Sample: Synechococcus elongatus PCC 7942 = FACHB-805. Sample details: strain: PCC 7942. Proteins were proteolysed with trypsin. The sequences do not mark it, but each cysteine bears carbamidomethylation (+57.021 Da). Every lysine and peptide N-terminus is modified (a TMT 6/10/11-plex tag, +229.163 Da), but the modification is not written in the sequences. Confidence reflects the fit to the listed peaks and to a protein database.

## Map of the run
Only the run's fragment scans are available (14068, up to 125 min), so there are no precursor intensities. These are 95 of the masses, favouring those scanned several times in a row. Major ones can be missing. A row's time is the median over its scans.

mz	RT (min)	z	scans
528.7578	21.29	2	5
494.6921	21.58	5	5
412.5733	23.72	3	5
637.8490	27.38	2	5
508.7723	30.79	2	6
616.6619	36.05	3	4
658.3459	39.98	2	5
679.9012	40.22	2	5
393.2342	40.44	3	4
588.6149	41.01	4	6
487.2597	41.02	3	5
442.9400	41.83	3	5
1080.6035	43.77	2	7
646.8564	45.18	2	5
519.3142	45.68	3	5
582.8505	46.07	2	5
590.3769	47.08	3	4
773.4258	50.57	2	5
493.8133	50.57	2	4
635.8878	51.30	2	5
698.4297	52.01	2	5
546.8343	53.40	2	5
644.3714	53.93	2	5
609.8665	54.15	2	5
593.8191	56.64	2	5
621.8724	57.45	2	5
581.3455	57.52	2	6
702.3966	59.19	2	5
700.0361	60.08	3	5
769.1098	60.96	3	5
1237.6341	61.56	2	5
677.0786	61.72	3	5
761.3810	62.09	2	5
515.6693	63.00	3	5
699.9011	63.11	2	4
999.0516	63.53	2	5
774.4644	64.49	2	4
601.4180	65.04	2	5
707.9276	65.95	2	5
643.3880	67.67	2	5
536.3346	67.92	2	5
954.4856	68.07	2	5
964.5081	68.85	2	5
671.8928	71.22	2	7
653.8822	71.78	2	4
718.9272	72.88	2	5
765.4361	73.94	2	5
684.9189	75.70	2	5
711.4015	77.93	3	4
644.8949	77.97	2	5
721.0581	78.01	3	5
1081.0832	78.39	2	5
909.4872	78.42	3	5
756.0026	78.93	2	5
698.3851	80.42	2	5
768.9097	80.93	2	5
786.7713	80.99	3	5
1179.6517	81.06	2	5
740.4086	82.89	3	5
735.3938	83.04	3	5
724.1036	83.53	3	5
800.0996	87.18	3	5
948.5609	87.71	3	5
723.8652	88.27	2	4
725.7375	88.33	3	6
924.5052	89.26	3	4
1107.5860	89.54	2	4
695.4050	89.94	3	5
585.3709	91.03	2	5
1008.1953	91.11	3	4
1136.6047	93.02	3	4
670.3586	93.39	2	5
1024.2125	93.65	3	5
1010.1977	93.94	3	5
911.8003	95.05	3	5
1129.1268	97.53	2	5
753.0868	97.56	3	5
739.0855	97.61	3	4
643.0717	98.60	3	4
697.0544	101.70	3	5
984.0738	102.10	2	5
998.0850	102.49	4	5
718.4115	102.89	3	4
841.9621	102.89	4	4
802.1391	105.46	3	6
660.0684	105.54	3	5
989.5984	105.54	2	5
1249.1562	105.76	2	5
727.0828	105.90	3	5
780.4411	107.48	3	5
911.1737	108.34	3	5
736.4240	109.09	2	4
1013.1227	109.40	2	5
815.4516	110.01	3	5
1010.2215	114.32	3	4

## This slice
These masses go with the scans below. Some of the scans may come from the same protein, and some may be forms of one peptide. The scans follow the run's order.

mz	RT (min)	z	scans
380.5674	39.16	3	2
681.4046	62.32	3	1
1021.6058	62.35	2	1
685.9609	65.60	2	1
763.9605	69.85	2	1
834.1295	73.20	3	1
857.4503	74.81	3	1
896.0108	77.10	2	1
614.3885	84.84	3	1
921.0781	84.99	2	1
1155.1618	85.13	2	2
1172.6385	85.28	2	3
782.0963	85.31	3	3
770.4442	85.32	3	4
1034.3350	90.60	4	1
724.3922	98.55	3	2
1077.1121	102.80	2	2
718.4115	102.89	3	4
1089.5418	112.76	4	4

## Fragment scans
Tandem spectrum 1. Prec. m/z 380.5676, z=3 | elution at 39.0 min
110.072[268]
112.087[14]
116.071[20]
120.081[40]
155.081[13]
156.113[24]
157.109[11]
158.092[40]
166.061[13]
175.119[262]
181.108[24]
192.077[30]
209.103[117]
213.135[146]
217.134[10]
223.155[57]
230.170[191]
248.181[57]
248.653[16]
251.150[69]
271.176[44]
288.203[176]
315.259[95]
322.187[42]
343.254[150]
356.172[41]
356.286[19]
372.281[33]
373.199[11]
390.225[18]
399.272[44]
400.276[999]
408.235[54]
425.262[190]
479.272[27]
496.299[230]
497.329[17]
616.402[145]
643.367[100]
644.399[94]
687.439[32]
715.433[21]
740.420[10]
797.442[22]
Annotation: 175.119 y1; 288.203 y2; 425.262 y3; 213.135 y3++; 496.299 y4; 248.653 y4++; 643.367 y5; 322.187 y5++; 740.420 y6; 797.442 y7; 343.254 b1; 400.276 b2; 497.329 b3; 644.399 b4; 715.433 b5; 157.109 y1-H2O; 158.092 y1-NH3; 271.176 y2-NH3; 408.235 y3-NH3; 479.272 y4-NH3; 315.259 a1; 372.281 a2; 616.402 a4; 687.439 a5; 155.081 int GP; 181.108 int AH-CO; 209.103 int AH; 223.155 int HL-CO; 251.150 int HL; 356.172 int FAH; 110.072 imm. H; 112.087 imm. R-NH3; 120.081 imm. F; 230.170 tag ion
Best candidate: IGPFAHLR, very strong, 99%
Protein: Bifunctional protein GlmU (glmU, Q31RJ9)

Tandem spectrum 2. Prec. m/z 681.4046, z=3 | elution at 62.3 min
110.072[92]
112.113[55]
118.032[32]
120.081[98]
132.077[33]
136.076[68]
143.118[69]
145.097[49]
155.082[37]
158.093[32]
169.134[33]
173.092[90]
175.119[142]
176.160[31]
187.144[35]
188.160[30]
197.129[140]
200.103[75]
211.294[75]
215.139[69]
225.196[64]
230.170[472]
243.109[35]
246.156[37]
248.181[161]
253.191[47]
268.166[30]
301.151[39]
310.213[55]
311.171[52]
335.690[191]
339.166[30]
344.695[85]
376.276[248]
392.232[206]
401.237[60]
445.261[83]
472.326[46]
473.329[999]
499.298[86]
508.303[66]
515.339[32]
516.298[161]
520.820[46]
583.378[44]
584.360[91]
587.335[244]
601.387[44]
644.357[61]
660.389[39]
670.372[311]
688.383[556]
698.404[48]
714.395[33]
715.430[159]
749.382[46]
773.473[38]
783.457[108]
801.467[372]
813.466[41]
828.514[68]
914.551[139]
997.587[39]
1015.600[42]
Annotation: 376.276 y1; 473.329 y2; 601.387 y3; 715.430 y4; 828.514 y5; 445.261 b3; 516.298 b4; 587.335 b5; 688.383 b6; 801.467 b7; 914.551 b8; 1015.600 b9; 583.378 y3-H2O; 584.360 y3-NH3; 698.404 y4-NH3; 670.372 b6-H2O; 783.457 b7-H2O; 997.587 b9-H2O; 660.389 a6; 773.473 a7; 145.097 int AT-CO; 155.082 int AT-H2O; 173.092 int AT; 187.144 int TL-CO; 197.129 int TL-H2O; 200.103 int AQ; 215.139 int TL; 243.109 int NQ; 301.151 int TAQ; 230.170 tag ion
Best candidate: SGAAATLLTAQLNQPK, very strong, 99%
Protein: Bifunctional protein GlmU (glmU, Q31RJ9)

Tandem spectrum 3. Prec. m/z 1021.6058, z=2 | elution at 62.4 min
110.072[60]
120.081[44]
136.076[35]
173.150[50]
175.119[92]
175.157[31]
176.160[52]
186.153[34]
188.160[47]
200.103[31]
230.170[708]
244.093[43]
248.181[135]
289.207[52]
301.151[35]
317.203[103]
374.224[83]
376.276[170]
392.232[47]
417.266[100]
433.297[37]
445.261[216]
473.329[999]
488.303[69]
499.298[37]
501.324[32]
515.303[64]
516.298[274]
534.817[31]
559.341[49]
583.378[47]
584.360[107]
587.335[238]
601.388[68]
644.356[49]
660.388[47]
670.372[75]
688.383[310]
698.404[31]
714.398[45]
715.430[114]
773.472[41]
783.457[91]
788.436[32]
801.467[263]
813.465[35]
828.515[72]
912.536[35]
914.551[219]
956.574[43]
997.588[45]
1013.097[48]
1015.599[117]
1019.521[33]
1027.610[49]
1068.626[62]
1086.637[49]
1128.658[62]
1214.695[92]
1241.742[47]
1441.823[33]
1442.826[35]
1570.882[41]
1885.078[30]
The same neutral mass as scan 2, in a different charge state and at about the same time. Shared peaks include that scan's b7, b8, b9, y1, y2, y3, y4 and y5.
Annotation: 376.276 y1; 473.329 y2; 601.388 y3; 715.430 y4; 828.515 y5; 956.574 y6; 1027.610 y7; 1128.658 y8; 1241.742 y9; 317.203 b1; 374.224 b2; 445.261 b3; 516.298 b4; 587.335 b5; 688.383 b6; 801.467 b7; 914.551 b8; 1015.599 b9; 1086.637 b10; 1214.695 b11; 1441.823 b13; 583.378 y3-H2O; 584.360 y3-NH3; 698.404 y4-NH3; 670.372 b6-H2O; 783.457 b7-H2O; 997.588 b9-H2O; 1068.626 b10-H2O; 289.207 a1; 417.266 a3; 488.303 a4; 559.341 a5; 660.388 a6; 773.472 a7; 1013.097 p-NH3++; 200.103 int AQ; 301.151 int TAQ; 230.170 tag ion; 1442.826 b13 13C
Best candidate: SGAAATLLTAQLNQPK, very strong, 99%
Protein: Bifunctional protein GlmU (glmU, Q31RJ9)

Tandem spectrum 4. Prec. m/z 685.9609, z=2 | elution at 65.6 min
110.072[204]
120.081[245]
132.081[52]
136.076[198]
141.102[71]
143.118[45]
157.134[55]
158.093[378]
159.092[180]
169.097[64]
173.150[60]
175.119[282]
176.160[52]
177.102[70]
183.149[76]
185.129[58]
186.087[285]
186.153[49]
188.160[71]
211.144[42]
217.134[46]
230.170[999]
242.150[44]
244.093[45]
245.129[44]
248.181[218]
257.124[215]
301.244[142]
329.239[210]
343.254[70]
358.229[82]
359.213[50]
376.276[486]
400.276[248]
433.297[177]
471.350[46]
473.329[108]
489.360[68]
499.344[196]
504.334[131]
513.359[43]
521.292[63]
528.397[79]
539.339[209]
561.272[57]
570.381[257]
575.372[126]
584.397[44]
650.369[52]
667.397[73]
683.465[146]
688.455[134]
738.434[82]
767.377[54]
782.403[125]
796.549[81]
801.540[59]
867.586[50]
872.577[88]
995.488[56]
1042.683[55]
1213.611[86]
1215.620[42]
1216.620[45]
Annotation: 376.276 y1; 433.297 y2; 504.334 y3; 575.372 y4; 688.455 y5; 801.540 y6; 872.577 y7; 1042.683 y9; 329.239 b1; 400.276 b2; 499.344 b3; 570.381 b4; 683.465 b5; 796.549 b6; 867.586 b7; 301.244 a1; 471.350 a3; 242.150 int AVA; 230.170 tag ion
Best candidate: VAVAILAAGK, very strong, 99%
Protein: Bifunctional protein GlmU (glmU, Q31RJ9)

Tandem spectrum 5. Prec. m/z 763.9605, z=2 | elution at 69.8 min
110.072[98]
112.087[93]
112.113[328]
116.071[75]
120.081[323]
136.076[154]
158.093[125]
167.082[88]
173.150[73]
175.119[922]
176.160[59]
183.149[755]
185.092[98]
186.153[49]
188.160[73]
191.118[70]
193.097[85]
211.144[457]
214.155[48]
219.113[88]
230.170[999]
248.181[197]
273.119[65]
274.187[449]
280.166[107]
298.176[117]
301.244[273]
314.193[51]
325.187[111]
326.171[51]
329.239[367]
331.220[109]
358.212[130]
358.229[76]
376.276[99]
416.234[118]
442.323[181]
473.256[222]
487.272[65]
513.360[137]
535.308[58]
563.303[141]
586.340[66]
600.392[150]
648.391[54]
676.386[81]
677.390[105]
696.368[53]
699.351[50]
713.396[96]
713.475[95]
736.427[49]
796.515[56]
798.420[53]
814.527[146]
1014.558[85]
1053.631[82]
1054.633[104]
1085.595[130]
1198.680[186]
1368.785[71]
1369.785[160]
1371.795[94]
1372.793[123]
Annotation: 175.119 y1; 713.396 y6; 1014.558 y9; 1085.595 y10; 1198.680 y11; 329.239 b1; 442.323 b2; 513.360 b3; 600.392 b4; 713.475 b5; 814.527 b6; 158.093 y1-NH3; 273.119 y2-NH3; 696.368 y6-NH3; 796.515 b6-H2O; 301.244 a1; 325.187 int PLN; 112.087 imm. R-NH3; 230.170 tag ion
Best candidate: VLASLTPLNVDR, very strong, 99%
Protein: Bifunctional protein GlmU (glmU, Q31RJ9)

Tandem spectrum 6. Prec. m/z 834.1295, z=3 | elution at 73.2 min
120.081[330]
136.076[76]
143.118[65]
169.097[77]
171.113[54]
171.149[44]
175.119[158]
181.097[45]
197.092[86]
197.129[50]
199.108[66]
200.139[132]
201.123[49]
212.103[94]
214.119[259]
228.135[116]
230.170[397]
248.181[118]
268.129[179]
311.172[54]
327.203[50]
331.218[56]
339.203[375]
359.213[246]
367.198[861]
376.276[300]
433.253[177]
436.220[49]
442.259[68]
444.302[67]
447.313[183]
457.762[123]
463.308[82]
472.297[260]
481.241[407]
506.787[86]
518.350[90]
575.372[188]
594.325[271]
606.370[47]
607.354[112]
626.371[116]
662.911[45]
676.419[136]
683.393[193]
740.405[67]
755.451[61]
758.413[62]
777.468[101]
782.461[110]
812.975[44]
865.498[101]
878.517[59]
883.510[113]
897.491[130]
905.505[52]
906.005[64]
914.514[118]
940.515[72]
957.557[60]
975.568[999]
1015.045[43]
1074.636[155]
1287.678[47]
Annotation: 175.119 y1; 331.218 y2; 914.514 y8; 457.762 y8++; 607.354 y11++; 1015.045 y19++; 359.213 b1; 472.297 b2; 683.393 b4; 782.461 b5; 883.510 b6; 1287.678 b10; 897.491 y8-NH3; 865.498 b6-H2O; 444.302 a2; 311.172 int PNV; 120.081 imm. F; 230.170 tag ion
Best candidate: EIPNVTFAADLSVPTINTGRR, strong, 90%
Protein: Uncharacterized protein (Synpcc7942_0259, Q31RM8)

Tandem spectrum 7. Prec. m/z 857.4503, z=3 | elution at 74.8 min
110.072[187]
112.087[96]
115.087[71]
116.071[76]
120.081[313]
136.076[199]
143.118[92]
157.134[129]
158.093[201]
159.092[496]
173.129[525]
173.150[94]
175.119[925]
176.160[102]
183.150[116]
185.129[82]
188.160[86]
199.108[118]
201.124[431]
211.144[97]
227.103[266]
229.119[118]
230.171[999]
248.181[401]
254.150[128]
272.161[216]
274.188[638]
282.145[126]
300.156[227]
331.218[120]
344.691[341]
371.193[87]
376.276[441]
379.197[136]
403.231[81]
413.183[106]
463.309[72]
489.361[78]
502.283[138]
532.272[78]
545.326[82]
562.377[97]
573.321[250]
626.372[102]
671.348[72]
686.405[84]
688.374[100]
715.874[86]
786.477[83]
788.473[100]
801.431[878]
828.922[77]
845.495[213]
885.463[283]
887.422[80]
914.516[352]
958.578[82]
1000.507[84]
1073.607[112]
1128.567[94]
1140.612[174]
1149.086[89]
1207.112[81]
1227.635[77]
Annotation: 175.119 y1; 274.188 y2; 403.231 y3; 532.272 y4; 688.374 y5; 344.691 y5++; 715.874 y11++; 828.922 y13++; 885.463 y14++; 331.218 b1; 502.283 b3; 573.321 b4; 686.405 b5; 801.431 b6; 914.516 b7; 1140.612 b9; 1149.086 b18++; 158.093 y1-NH3; 671.348 y5-NH3; 887.422 y7-NH3; 1000.507 y8-NH3; 1128.567 y9-NH3; 1227.635 y10-NH3; 545.326 a4; 157.134 int AL-CO; 183.150 int LP-CO; 185.129 int AL; 199.108 int PE-CO; 201.124 int LD-CO; 211.144 int LP; 227.103 int PE; 229.119 int LD; 300.156 int ALD; 413.183 int PEW; 112.087 imm. R-NH3; 159.092 imm. W; 230.171 tag ion
Best candidate: TGNALDLPEWVQLTDREEVR, very strong, 99%
Protein: Transcription antitermination protein NusB (nusB, Q8GIR7)

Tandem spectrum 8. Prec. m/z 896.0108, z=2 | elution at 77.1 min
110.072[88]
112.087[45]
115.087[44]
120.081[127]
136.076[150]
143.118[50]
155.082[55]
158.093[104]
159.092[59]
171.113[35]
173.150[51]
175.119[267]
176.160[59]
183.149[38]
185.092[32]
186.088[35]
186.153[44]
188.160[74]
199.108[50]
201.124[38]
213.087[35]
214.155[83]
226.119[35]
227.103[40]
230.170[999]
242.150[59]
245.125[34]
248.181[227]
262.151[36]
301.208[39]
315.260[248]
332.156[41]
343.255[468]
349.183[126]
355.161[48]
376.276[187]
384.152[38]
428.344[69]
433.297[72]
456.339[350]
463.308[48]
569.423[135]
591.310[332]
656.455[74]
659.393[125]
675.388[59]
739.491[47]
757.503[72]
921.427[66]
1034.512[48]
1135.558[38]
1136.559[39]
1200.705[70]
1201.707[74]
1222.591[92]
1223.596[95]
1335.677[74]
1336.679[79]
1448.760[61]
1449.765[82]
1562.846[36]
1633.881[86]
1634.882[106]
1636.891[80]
Annotation: 175.119 y1; 262.151 y2; 349.183 y3; 591.310 y5; 921.427 y9; 1034.512 y10; 1135.558 y11; 1222.591 y12; 1335.677 y13; 1448.760 y14; 343.255 b1; 456.339 b2; 569.423 b3; 656.455 b4; 757.503 b5; 1200.705 b10; 158.093 y1-NH3; 245.125 y2-NH3; 332.156 y3-NH3; 739.491 b5-H2O; 315.260 a1; 428.344 a2; 143.118 int LG-CO; 171.113 int LG; 201.124 int LS; 112.087 imm. R-NH3; 230.170 tag ion; 1136.559 y11 13C; 1201.707 b10 13C; 1223.596 y12 13C; 1336.679 y13 13C; 1449.765 y14 13C
Best candidate: LLLSTLGSADLESSR, very strong, 99%
Protein: Transcription antitermination protein NusB (nusB, Q8GIR7)

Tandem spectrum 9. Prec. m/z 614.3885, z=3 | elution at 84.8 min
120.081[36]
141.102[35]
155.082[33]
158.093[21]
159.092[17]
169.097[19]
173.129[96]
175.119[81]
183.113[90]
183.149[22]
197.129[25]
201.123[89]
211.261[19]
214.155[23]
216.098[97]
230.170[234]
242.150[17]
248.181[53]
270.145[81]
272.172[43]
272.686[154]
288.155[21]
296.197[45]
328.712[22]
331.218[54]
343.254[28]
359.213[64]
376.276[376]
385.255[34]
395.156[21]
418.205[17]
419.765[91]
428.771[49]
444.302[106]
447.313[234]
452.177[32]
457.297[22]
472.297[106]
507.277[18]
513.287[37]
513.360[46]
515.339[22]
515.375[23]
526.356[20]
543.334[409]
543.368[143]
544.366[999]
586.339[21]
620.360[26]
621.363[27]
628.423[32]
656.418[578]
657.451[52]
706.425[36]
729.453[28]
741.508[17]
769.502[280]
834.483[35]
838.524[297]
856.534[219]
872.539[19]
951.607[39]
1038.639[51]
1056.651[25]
Annotation: 376.276 y1; 447.313 y2; 544.366 y3; 272.686 y3++; 657.451 y4; 872.539 y6; 359.213 b1; 472.297 b2; 543.334 b3; 656.418 b4; 769.502 b5; 856.534 b6; 1056.651 b8; 526.356 y3-H2O; 838.524 b6-H2O; 951.607 b7-H2O; 1038.639 b8-H2O; 331.218 a1; 444.302 a2; 515.339 a3; 628.423 a4; 741.508 a5; 141.102 int PA-CO; 169.097 int PA; 173.129 int LS-CO; 183.113 int LS-H2O; 201.123 int LS; 214.155 int QL-CO; 216.098 int SQ; 242.150 int QL; 270.145 int SLS-H2O; 288.155 int SLS; 230.170 tag ion
Best candidate: ELALLSLSQLPAK, very strong, 99%
Protein: Transcription antitermination protein NusB (nusB, Q8GIR7)

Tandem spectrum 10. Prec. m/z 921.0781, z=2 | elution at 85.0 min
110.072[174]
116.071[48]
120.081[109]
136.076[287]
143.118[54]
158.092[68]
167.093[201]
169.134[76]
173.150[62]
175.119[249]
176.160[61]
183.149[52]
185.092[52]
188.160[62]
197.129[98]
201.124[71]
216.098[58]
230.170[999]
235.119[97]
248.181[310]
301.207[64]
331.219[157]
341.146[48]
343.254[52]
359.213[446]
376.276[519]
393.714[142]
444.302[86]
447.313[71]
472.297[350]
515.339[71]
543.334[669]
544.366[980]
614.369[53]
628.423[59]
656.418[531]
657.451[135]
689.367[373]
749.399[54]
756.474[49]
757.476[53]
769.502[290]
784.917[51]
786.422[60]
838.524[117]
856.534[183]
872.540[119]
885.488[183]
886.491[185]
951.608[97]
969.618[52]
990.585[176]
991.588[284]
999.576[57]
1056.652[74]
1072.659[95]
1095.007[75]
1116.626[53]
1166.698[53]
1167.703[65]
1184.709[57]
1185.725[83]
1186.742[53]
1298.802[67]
The same neutral mass as scan 9, in a different charge state and at about the same time. Shared peaks include that scan's b5, b6, b8, y1, y2, y3, y4 and y6.
Annotation: 376.276 y1; 447.313 y2; 544.366 y3; 657.451 y4; 872.540 y6; 1072.659 y8; 359.213 b1; 472.297 b2; 543.334 b3; 656.418 b4; 769.502 b5; 856.534 b6; 969.618 b7; 1056.652 b8; 1184.709 b9; 838.524 b6-H2O; 951.608 b7-H2O; 1166.698 b9-H2O; 331.219 a1; 444.302 a2; 515.339 a3; 628.423 a4; 201.124 int LS; 216.098 int SQ; 230.170 tag ion; 1167.703 b9-H2O 13C
Best candidate: ELALLSLSQLPAK, very strong, 99%
Protein: Transcription antitermination protein NusB (nusB, Q8GIR7)
Further peaks fit a co-eluting peptide: AATTDPVIVVADGITDPHNLGAIIR [z=3] - 175.119 y1; 689.367 b5; 756.474 y7; 786.422 b6; 885.488 b7; 990.585 y9

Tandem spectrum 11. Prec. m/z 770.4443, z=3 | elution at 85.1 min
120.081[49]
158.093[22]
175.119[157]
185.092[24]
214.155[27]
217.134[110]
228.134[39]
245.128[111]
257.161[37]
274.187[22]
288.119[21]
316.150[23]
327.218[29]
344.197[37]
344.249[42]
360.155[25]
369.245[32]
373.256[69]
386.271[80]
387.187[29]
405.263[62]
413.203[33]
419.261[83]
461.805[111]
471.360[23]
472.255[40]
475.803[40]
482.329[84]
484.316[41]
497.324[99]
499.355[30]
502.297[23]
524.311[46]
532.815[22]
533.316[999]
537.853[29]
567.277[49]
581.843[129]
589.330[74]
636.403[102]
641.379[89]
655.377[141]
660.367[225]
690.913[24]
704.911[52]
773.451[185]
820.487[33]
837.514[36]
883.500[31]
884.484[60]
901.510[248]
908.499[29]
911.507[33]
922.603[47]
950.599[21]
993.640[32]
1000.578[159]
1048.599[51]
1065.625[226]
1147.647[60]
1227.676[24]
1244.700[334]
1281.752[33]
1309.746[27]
Annotation: 175.119 y1; 274.187 y2; 373.256 y3; 502.297 y4; 589.330 y5; 660.367 y6; 773.451 y7; 901.510 y8; 1000.578 y9; 1147.647 y10; 1244.700 y11; 386.271 b1; 499.355 b2; 327.218 b4++; 837.514 b6; 419.261 b6++; 950.599 b7; 475.803 b7++; 1065.625 b8; 533.316 b8++; 581.843 b9++; 1309.746 b10; 655.377 b10++; 704.911 b11++; 158.093 y1-NH3; 257.161 y2-NH3; 883.500 y8-H2O; 884.484 y8-NH3; 1227.676 y11-NH3; 482.329 b2-NH3; 636.403 b4-NH3; 820.487 b6-NH3; 1048.599 b8-NH3; 524.311 b8-H2O++; 471.360 a2; 922.603 a7; 1281.752 a10; 185.092 int PS; 217.134 int PF-CO; 228.134 int VQ; 245.128 int PF; 288.119 int ASE; 316.150 int SLD; 344.197 int PFV; 360.155 int DPF; 387.187 int ASEV; 413.203 int PSLD; 472.255 int PFVQ; 567.277 int PGPSLD; 120.081 imm. F
Best candidate: RLPGPSLDPFVQIASEVVR, very strong, 99%
Protein: Uncharacterized protein (Synpcc7942_0259, Q31RM8)

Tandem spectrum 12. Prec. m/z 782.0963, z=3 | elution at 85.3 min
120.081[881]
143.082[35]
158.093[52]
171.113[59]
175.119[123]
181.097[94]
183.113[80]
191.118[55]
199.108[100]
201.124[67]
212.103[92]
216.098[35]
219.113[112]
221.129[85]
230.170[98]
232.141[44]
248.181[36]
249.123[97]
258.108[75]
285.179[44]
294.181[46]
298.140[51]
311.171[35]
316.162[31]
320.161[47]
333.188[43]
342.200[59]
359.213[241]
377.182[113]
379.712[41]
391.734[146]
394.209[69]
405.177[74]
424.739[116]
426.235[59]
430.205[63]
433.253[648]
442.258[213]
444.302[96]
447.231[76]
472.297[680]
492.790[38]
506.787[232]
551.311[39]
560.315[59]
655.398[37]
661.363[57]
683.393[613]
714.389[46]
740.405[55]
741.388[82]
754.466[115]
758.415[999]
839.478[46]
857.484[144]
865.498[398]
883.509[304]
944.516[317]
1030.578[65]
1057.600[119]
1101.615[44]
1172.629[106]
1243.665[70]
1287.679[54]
Against scan 6, this peptide measures about 156.10 Da lighter. Recurring here: scan 6's b1, b2, b4, b6, b10 and y1. Shifted by that mass, divided by the ion's charge: that scan's y8 to 758.415 (y7 here), y8++ to 379.712 (y7++ here).
Annotation: 175.119 y1; 232.141 y2; 333.188 y3; 447.231 y4; 560.315 y5; 661.363 y6; 758.415 y7; 379.712 y7++; 857.484 y8; 944.516 y9; 1057.600 y10; 1243.665 y12; 359.213 b1; 472.297 b2; 683.393 b4; 883.509 b6; 1030.578 b7; 1101.615 b8; 1287.679 b10; 158.093 y1-NH3; 316.162 y3-NH3; 430.205 y4-NH3; 740.405 y7-H2O; 741.388 y7-NH3; 839.478 y8-H2O; 865.498 b6-H2O; 444.302 a2; 655.398 a4; 143.082 int AA; 171.113 int PT-CO; 181.097 int PT-H2O; 183.113 int VT-H2O; 191.118 int FA-CO; 199.108 int PT; 201.124 int VT; 212.103 int PN; 216.098 int NT; 219.113 int FA; 221.129 int TF-CO; 249.123 int TF; 258.108 int AAD; 311.171 int PNV; 320.161 int TFA; 405.177 int FAAD; 426.235 int PTIN; 120.081 imm. F; 230.170 tag ion
Best candidate: EIPNVTFAADLSVPTINTGR, very strong, 99%
Protein: Uncharacterized protein (Synpcc7942_0259, Q31RM8)

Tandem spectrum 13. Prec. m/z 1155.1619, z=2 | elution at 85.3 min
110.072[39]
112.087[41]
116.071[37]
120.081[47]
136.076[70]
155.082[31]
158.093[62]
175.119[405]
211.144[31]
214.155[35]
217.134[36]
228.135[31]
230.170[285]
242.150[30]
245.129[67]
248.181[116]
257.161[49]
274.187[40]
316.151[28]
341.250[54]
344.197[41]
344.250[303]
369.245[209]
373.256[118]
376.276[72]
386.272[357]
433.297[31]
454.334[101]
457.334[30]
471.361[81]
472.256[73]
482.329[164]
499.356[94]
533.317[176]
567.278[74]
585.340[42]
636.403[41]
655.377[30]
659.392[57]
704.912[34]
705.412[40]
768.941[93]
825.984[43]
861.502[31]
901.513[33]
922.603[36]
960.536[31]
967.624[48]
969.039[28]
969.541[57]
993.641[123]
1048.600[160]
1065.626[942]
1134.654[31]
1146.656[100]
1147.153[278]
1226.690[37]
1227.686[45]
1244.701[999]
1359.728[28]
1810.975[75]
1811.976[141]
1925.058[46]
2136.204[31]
Same neutral mass as scan 11, at another charge and at about the same time. Recurring here: scan 11's b8, b10++, b11++, y1, y2, y3, y8 and y11.
Annotation: 175.119 y1; 274.187 y2; 373.256 y3; 901.513 y8; 1244.701 y11; 1359.728 y12; 1810.975 y17; 386.272 b1; 499.356 b2; 1065.626 b8; 655.377 b10++; 704.912 b11++; 768.941 b12++; 969.039 b16++; 158.093 y1-NH3; 257.161 y2-NH3; 1226.690 y11-H2O; 482.329 b2-NH3; 636.403 b4-NH3; 1048.600 b8-NH3; 471.361 a2; 1146.656 p-NH3++; 155.082 int PG; 211.144 int LP; 214.155 int QI-CO; 217.134 int PF-CO; 228.135 int VQ; 242.150 int QI; 245.129 int PF; 316.151 int SLD; 344.197 int PFV; 472.256 int PFVQ; 567.278 int PGPSLD; 585.340 int PFVQI; 112.087 imm. R-NH3; 120.081 imm. F; 230.170 tag ion; 705.412 b11++ 13C; 969.541 b16++ 13C; 1227.686 y11-H2O 13C; 1811.976 y17 13C
Best candidate: RLPGPSLDPFVQIASEVVR, very strong, 99%
Protein: Uncharacterized protein (Synpcc7942_0259, Q31RM8)

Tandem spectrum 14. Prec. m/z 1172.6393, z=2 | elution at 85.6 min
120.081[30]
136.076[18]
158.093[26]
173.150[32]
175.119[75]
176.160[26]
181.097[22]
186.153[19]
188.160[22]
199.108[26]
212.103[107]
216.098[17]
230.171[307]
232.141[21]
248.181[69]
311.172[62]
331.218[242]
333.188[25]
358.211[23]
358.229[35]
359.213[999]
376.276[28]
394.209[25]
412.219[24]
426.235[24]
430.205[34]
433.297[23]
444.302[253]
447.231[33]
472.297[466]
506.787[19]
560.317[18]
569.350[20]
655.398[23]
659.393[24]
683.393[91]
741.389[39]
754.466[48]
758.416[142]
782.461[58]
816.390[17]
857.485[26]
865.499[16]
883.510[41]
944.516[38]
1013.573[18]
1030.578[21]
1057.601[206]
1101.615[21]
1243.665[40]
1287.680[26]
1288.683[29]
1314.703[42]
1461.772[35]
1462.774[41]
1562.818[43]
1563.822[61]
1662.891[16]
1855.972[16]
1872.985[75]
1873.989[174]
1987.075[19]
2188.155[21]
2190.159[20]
The same neutral mass as scan 12, at another charge and at about the same time. Shared peaks include that scan's y3, y4, y5, y7, y8, y9, y10 and y12.
Annotation: 175.119 y1; 232.141 y2; 333.188 y3; 447.231 y4; 560.317 y5; 758.416 y7; 857.485 y8; 944.516 y9; 1057.601 y10; 1243.665 y12; 1314.703 y13; 1461.772 y14; 1562.818 y15; 1872.985 y18; 359.213 b1; 472.297 b2; 569.350 b3; 683.393 b4; 782.461 b5; 883.510 b6; 1030.578 b7; 1101.615 b8; 1287.680 b10; 158.093 y1-NH3; 430.205 y4-NH3; 741.389 y7-NH3; 1855.972 y18-NH3; 865.499 b6-H2O; 331.218 a1; 444.302 a2; 655.398 a4; 754.466 a5; 181.097 int PT-H2O; 199.108 int PT; 212.103 int PN; 216.098 int NT; 311.172 int PNV; 412.219 int PNVT; 426.235 int PTIN; 120.081 imm. F; 230.171 tag ion; 1288.683 b10 13C; 1462.774 y14 13C; 1563.822 y15 13C
Best candidate: EIPNVTFAADLSVPTINTGR, very strong, 99%
Protein: Uncharacterized protein (Synpcc7942_0259, Q31RM8)

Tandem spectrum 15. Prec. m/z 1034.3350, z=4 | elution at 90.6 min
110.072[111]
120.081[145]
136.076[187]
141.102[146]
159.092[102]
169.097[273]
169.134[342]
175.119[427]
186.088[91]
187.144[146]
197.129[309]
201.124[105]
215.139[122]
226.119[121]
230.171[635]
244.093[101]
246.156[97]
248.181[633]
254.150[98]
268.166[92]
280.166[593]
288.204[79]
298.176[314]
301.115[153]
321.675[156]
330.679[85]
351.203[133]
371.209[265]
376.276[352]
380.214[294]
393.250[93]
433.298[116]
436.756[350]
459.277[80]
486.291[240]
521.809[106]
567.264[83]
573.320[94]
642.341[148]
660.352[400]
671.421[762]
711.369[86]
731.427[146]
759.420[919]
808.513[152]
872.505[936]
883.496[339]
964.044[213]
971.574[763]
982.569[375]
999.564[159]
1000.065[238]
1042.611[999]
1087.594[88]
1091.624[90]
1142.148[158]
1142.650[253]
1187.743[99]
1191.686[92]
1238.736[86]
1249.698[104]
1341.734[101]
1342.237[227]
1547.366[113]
Annotation: 175.119 y1; 246.156 y2; 671.421 y7; 883.496 y9; 982.569 y10; 964.044 y17++; 999.564 y18++; 1091.624 y20++; 1142.148 y21++; 1191.686 y22++; 1341.734 y25++; 1249.698 y36+++; 459.277 b3; 573.320 b4; 660.352 b5; 759.420 b6; 872.505 b7; 971.574 b8; 1042.611 b9; 1238.736 b11; 642.341 b5-H2O; 731.427 a6; 141.102 int AP-CO; 169.097 int AP; 169.134 int PV-CO; 186.088 int AN; 187.144 int TI-CO; 197.129 int PV; 201.124 int VT; 215.139 int TI; 244.093 int QD; 268.166 int VAP; 280.166 int PVT-H2O; 298.176 int PVT; 301.115 int GQD; 230.171 tag ion; 1000.065 y18++ 13C; 1142.650 y21++ 13C; 1342.237 y25++ 13C
Best candidate: TGANSVLVAPVTIGQDVTIAAGSTINKDVPDGALAIAR, very strong, 99%
Protein: Bifunctional protein GlmU (glmU, Q31RJ9)

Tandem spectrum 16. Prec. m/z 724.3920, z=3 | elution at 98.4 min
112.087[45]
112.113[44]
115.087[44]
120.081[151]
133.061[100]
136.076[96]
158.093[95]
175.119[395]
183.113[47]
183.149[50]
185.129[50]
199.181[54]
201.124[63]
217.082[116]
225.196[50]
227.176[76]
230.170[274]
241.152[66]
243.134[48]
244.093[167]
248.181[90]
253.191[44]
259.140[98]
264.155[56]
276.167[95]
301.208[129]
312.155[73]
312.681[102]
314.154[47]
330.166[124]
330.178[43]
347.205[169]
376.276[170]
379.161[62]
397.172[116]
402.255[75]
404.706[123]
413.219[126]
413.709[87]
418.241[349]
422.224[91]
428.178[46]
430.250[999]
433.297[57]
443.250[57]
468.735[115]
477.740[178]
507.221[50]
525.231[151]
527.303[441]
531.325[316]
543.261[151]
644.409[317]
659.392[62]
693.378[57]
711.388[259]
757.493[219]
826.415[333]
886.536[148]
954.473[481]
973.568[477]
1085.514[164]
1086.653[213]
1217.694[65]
Annotation: 175.119 y1; 276.167 y2; 347.205 y3; 418.241 y4; 531.325 y5; 644.409 y6; 757.493 y7; 886.536 y8; 973.568 y9; 1086.653 y10; 1217.694 y11; 301.208 b1; 430.250 b2; 527.303 b3; 711.388 b5; 826.415 b6; 954.473 b7; 1085.514 b8; 158.093 y1-NH3; 259.140 y2-NH3; 330.178 y3-NH3; 693.378 b5-H2O; 402.255 a2; 183.113 int LS-H2O; 185.129 int LA; 199.181 int LL-CO; 201.124 int LS; 217.082 int SE; 227.176 int LL; 243.134 int EL; 244.093 int DQ; 312.155 int LSE-H2O; 330.166 int LSE; 397.172 int PPSD; 428.178 int PSDQ; 443.250 int LSEL; 525.231 int PPSDQ; 112.087 imm. R-NH3; 230.170 tag ion
Best candidate: AEPPSDQMLSELLLAATR, very strong, 99%
Protein: Transcription antitermination protein NusB (nusB, Q8GIR7)

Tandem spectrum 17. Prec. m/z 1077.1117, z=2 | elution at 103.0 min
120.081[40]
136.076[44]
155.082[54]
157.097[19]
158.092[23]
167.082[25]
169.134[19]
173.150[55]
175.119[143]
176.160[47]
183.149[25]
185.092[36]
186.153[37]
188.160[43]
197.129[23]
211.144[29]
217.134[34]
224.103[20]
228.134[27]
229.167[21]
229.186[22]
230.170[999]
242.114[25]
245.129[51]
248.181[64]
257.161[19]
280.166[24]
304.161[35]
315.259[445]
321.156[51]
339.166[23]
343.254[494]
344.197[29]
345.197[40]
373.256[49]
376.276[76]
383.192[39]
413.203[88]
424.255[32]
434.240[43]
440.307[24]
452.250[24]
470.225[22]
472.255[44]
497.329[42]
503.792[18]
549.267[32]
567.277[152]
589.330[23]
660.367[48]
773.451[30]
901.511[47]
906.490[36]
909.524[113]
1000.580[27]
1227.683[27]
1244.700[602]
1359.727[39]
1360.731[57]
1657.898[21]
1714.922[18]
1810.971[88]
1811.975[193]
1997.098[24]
Against scan 13, the neutral mass is about 156.10 Da lighter. Recurring here: scan 13's y1, y3, y8, y11, y12 and y17. Shifted by that mass: that scan's b2 to 343.254 (b1 here), b8 to 909.524 (b7 here).
Annotation: 175.119 y1; 373.256 y3; 589.330 y5; 660.367 y6; 773.451 y7; 901.511 y8; 1000.580 y9; 1244.700 y11; 1359.727 y12; 1810.971 y17; 343.254 b1; 440.307 b2; 497.329 b3; 909.524 b7; 158.092 y1-NH3; 257.161 y2-NH3; 1227.683 y11-NH3; 315.259 a1; 155.082 int PG; 157.097 int PS-CO; 167.082 int PS-H2O; 185.092 int PS; 217.134 int PF-CO; 224.103 int GPS-H2O; 228.134 int VQ; 242.114 int GPS; 245.129 int PF; 339.166 int PGPS; 344.197 int PFV; 413.203 int PSLD; 452.250 int PGPSL; 472.255 int PFVQ; 567.277 int PGPSLD; 120.081 imm. F; 230.170 tag ion; 1360.731 y12 13C
Best candidate: LPGPSLDPFVQIASEVVR, very strong, 99%
Protein: Uncharacterized protein (Synpcc7942_0259, Q31RM8)

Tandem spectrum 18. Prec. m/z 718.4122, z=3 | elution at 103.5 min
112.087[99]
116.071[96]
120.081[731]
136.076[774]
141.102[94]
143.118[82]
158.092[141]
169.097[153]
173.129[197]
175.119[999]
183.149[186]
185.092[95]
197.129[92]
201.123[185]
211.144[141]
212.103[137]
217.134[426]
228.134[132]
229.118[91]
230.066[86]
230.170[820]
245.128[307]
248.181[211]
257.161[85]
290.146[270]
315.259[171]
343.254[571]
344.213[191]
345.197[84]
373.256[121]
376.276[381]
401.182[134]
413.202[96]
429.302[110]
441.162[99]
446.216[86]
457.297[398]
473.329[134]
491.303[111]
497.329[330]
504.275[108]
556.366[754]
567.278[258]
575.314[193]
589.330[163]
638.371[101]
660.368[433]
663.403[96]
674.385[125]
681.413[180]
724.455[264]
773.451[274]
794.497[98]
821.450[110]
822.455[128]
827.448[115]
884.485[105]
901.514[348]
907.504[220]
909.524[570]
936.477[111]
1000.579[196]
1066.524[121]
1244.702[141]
The same neutral mass as scan 17, in a different charge state and at about the same time. The peaks in common include scan 17's y1, y3, y5, y6, y7, y8, y9 and y11.
Annotation: 175.119 y1; 373.256 y3; 589.330 y5; 660.368 y6; 773.451 y7; 901.514 y8; 1000.579 y9; 1244.702 y11; 343.254 b1; 497.329 b3; 681.413 b5; 794.497 b6; 909.524 b7; 158.092 y1-NH3; 257.161 y2-NH3; 884.485 y8-NH3; 663.403 b5-H2O; 315.259 a1; 413.202 int PSLD; 567.278 int PGPSLD; 112.087 imm. R-NH3; 120.081 imm. F; 230.170 tag ion
Best candidate: LPGPSLDPFVQIASEVVR, very strong, 99%
Protein: Uncharacterized protein (Synpcc7942_0259, Q31RM8)

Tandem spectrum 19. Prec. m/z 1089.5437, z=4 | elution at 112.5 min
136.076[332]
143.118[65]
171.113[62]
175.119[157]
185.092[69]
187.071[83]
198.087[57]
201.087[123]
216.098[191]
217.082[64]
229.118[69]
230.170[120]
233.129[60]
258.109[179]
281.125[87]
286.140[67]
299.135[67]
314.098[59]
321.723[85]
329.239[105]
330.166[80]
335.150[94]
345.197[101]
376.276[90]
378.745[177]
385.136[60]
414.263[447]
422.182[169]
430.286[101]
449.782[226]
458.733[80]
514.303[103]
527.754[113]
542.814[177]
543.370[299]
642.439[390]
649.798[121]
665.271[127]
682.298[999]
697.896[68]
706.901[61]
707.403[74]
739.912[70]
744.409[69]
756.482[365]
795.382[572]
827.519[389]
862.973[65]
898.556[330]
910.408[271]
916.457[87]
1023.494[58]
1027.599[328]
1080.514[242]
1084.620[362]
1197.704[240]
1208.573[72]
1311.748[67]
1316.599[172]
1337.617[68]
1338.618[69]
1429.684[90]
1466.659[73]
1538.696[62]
Annotation: 175.119 y1; 335.150 y2; 422.182 y3; 682.298 y5; 795.382 y6; 910.408 y7; 1023.494 y8; 1080.514 y9; 1208.573 y10; 1337.617 y11; 1466.659 y12; 329.239 b1; 430.286 b2; 543.370 b3; 642.439 b4; 756.482 b5; 827.519 b6; 898.556 b7; 1027.599 b8; 1084.620 b9; 1197.704 b10; 1311.748 b11; 665.271 y5-NH3; 143.118 int GL-CO; 171.113 int GL; 187.071 int EG; 198.087 int NT-H2O; 201.087 int AE; 216.098 int NT; 217.082 int DT; 229.118 int ID; 258.109 int EQ; 286.140 int DVA; 330.166 int TID; 136.076 imm. Y; 230.170 tag ion; 1338.618 y11 13C
Best candidate: VTLVNAAEGLNTTIDVADDTYILDAAEEQGIDLPYSCR, very strong, 99%
Protein: Ferredoxin-1 (petF, P0A3D2)

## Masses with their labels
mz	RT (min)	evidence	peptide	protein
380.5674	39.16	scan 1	IGPFAHLR	glmU
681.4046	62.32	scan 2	SGAAATLLTAQLNQPK	glmU
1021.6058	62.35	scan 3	SGAAATLLTAQLNQPK	glmU
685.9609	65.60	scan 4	VAVAILAAGK	glmU
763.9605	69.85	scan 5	VLASLTPLNVDR	glmU
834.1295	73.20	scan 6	EIPNVTFAADLSVPTINTGRR	Uncharacterized protein (Q31RM8)
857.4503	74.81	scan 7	TGNALDLPEWVQLTDREEVR	nusB
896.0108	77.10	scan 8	LLLSTLGSADLESSR	nusB
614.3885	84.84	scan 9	ELALLSLSQLPAK	nusB
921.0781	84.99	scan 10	ELALLSLSQLPAK	nusB
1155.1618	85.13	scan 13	RLPGPSLDPFVQIASEVVR	Uncharacterized protein (Q31RM8)
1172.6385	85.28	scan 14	EIPNVTFAADLSVPTINTGR	Uncharacterized protein (Q31RM8)
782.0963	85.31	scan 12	EIPNVTFAADLSVPTINTGR	Uncharacterized protein (Q31RM8)
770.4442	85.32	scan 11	RLPGPSLDPFVQIASEVVR	Uncharacterized protein (Q31RM8)
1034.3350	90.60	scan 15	TGANSVLVAPVTIGQDVTIAAGSTINKDVPDGALAIAR	glmU
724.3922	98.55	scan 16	AEPPSDQMLSELLLAATR	nusB
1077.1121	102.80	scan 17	LPGPSLDPFVQIASEVVR	Uncharacterized protein (Q31RM8)
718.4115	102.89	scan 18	LPGPSLDPFVQIASEVVR	Uncharacterized protein (Q31RM8)
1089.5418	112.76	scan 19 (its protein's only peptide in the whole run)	VTLVNAAEGLNTTIDVADDTYILDAAEEQGIDLPYSCR	petF (rests on one peptide)

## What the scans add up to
- Scans 1, 2, 3, 4, 5 and 15: 5 peptides of Bifunctional protein GlmU (glmU, Q31RJ9). These scans cover residues 2-11, 35-46, 122-137, 322-329 and 399-436 of its 452 residues.
- Scans 6, 11, 12, 13, 14, 17 and 18: 4 peptides of Uncharacterized protein (Synpcc7942_0259, Q31RM8). These scans cover residues 71-109 of its 110 residues.
- Scans 7, 8, 9, 10 and 16: 4 peptides of Transcription antitermination protein NusB (nusB, Q8GIR7). These scans cover residues 9-39, 63-77 and 94-113 of its 213 residues.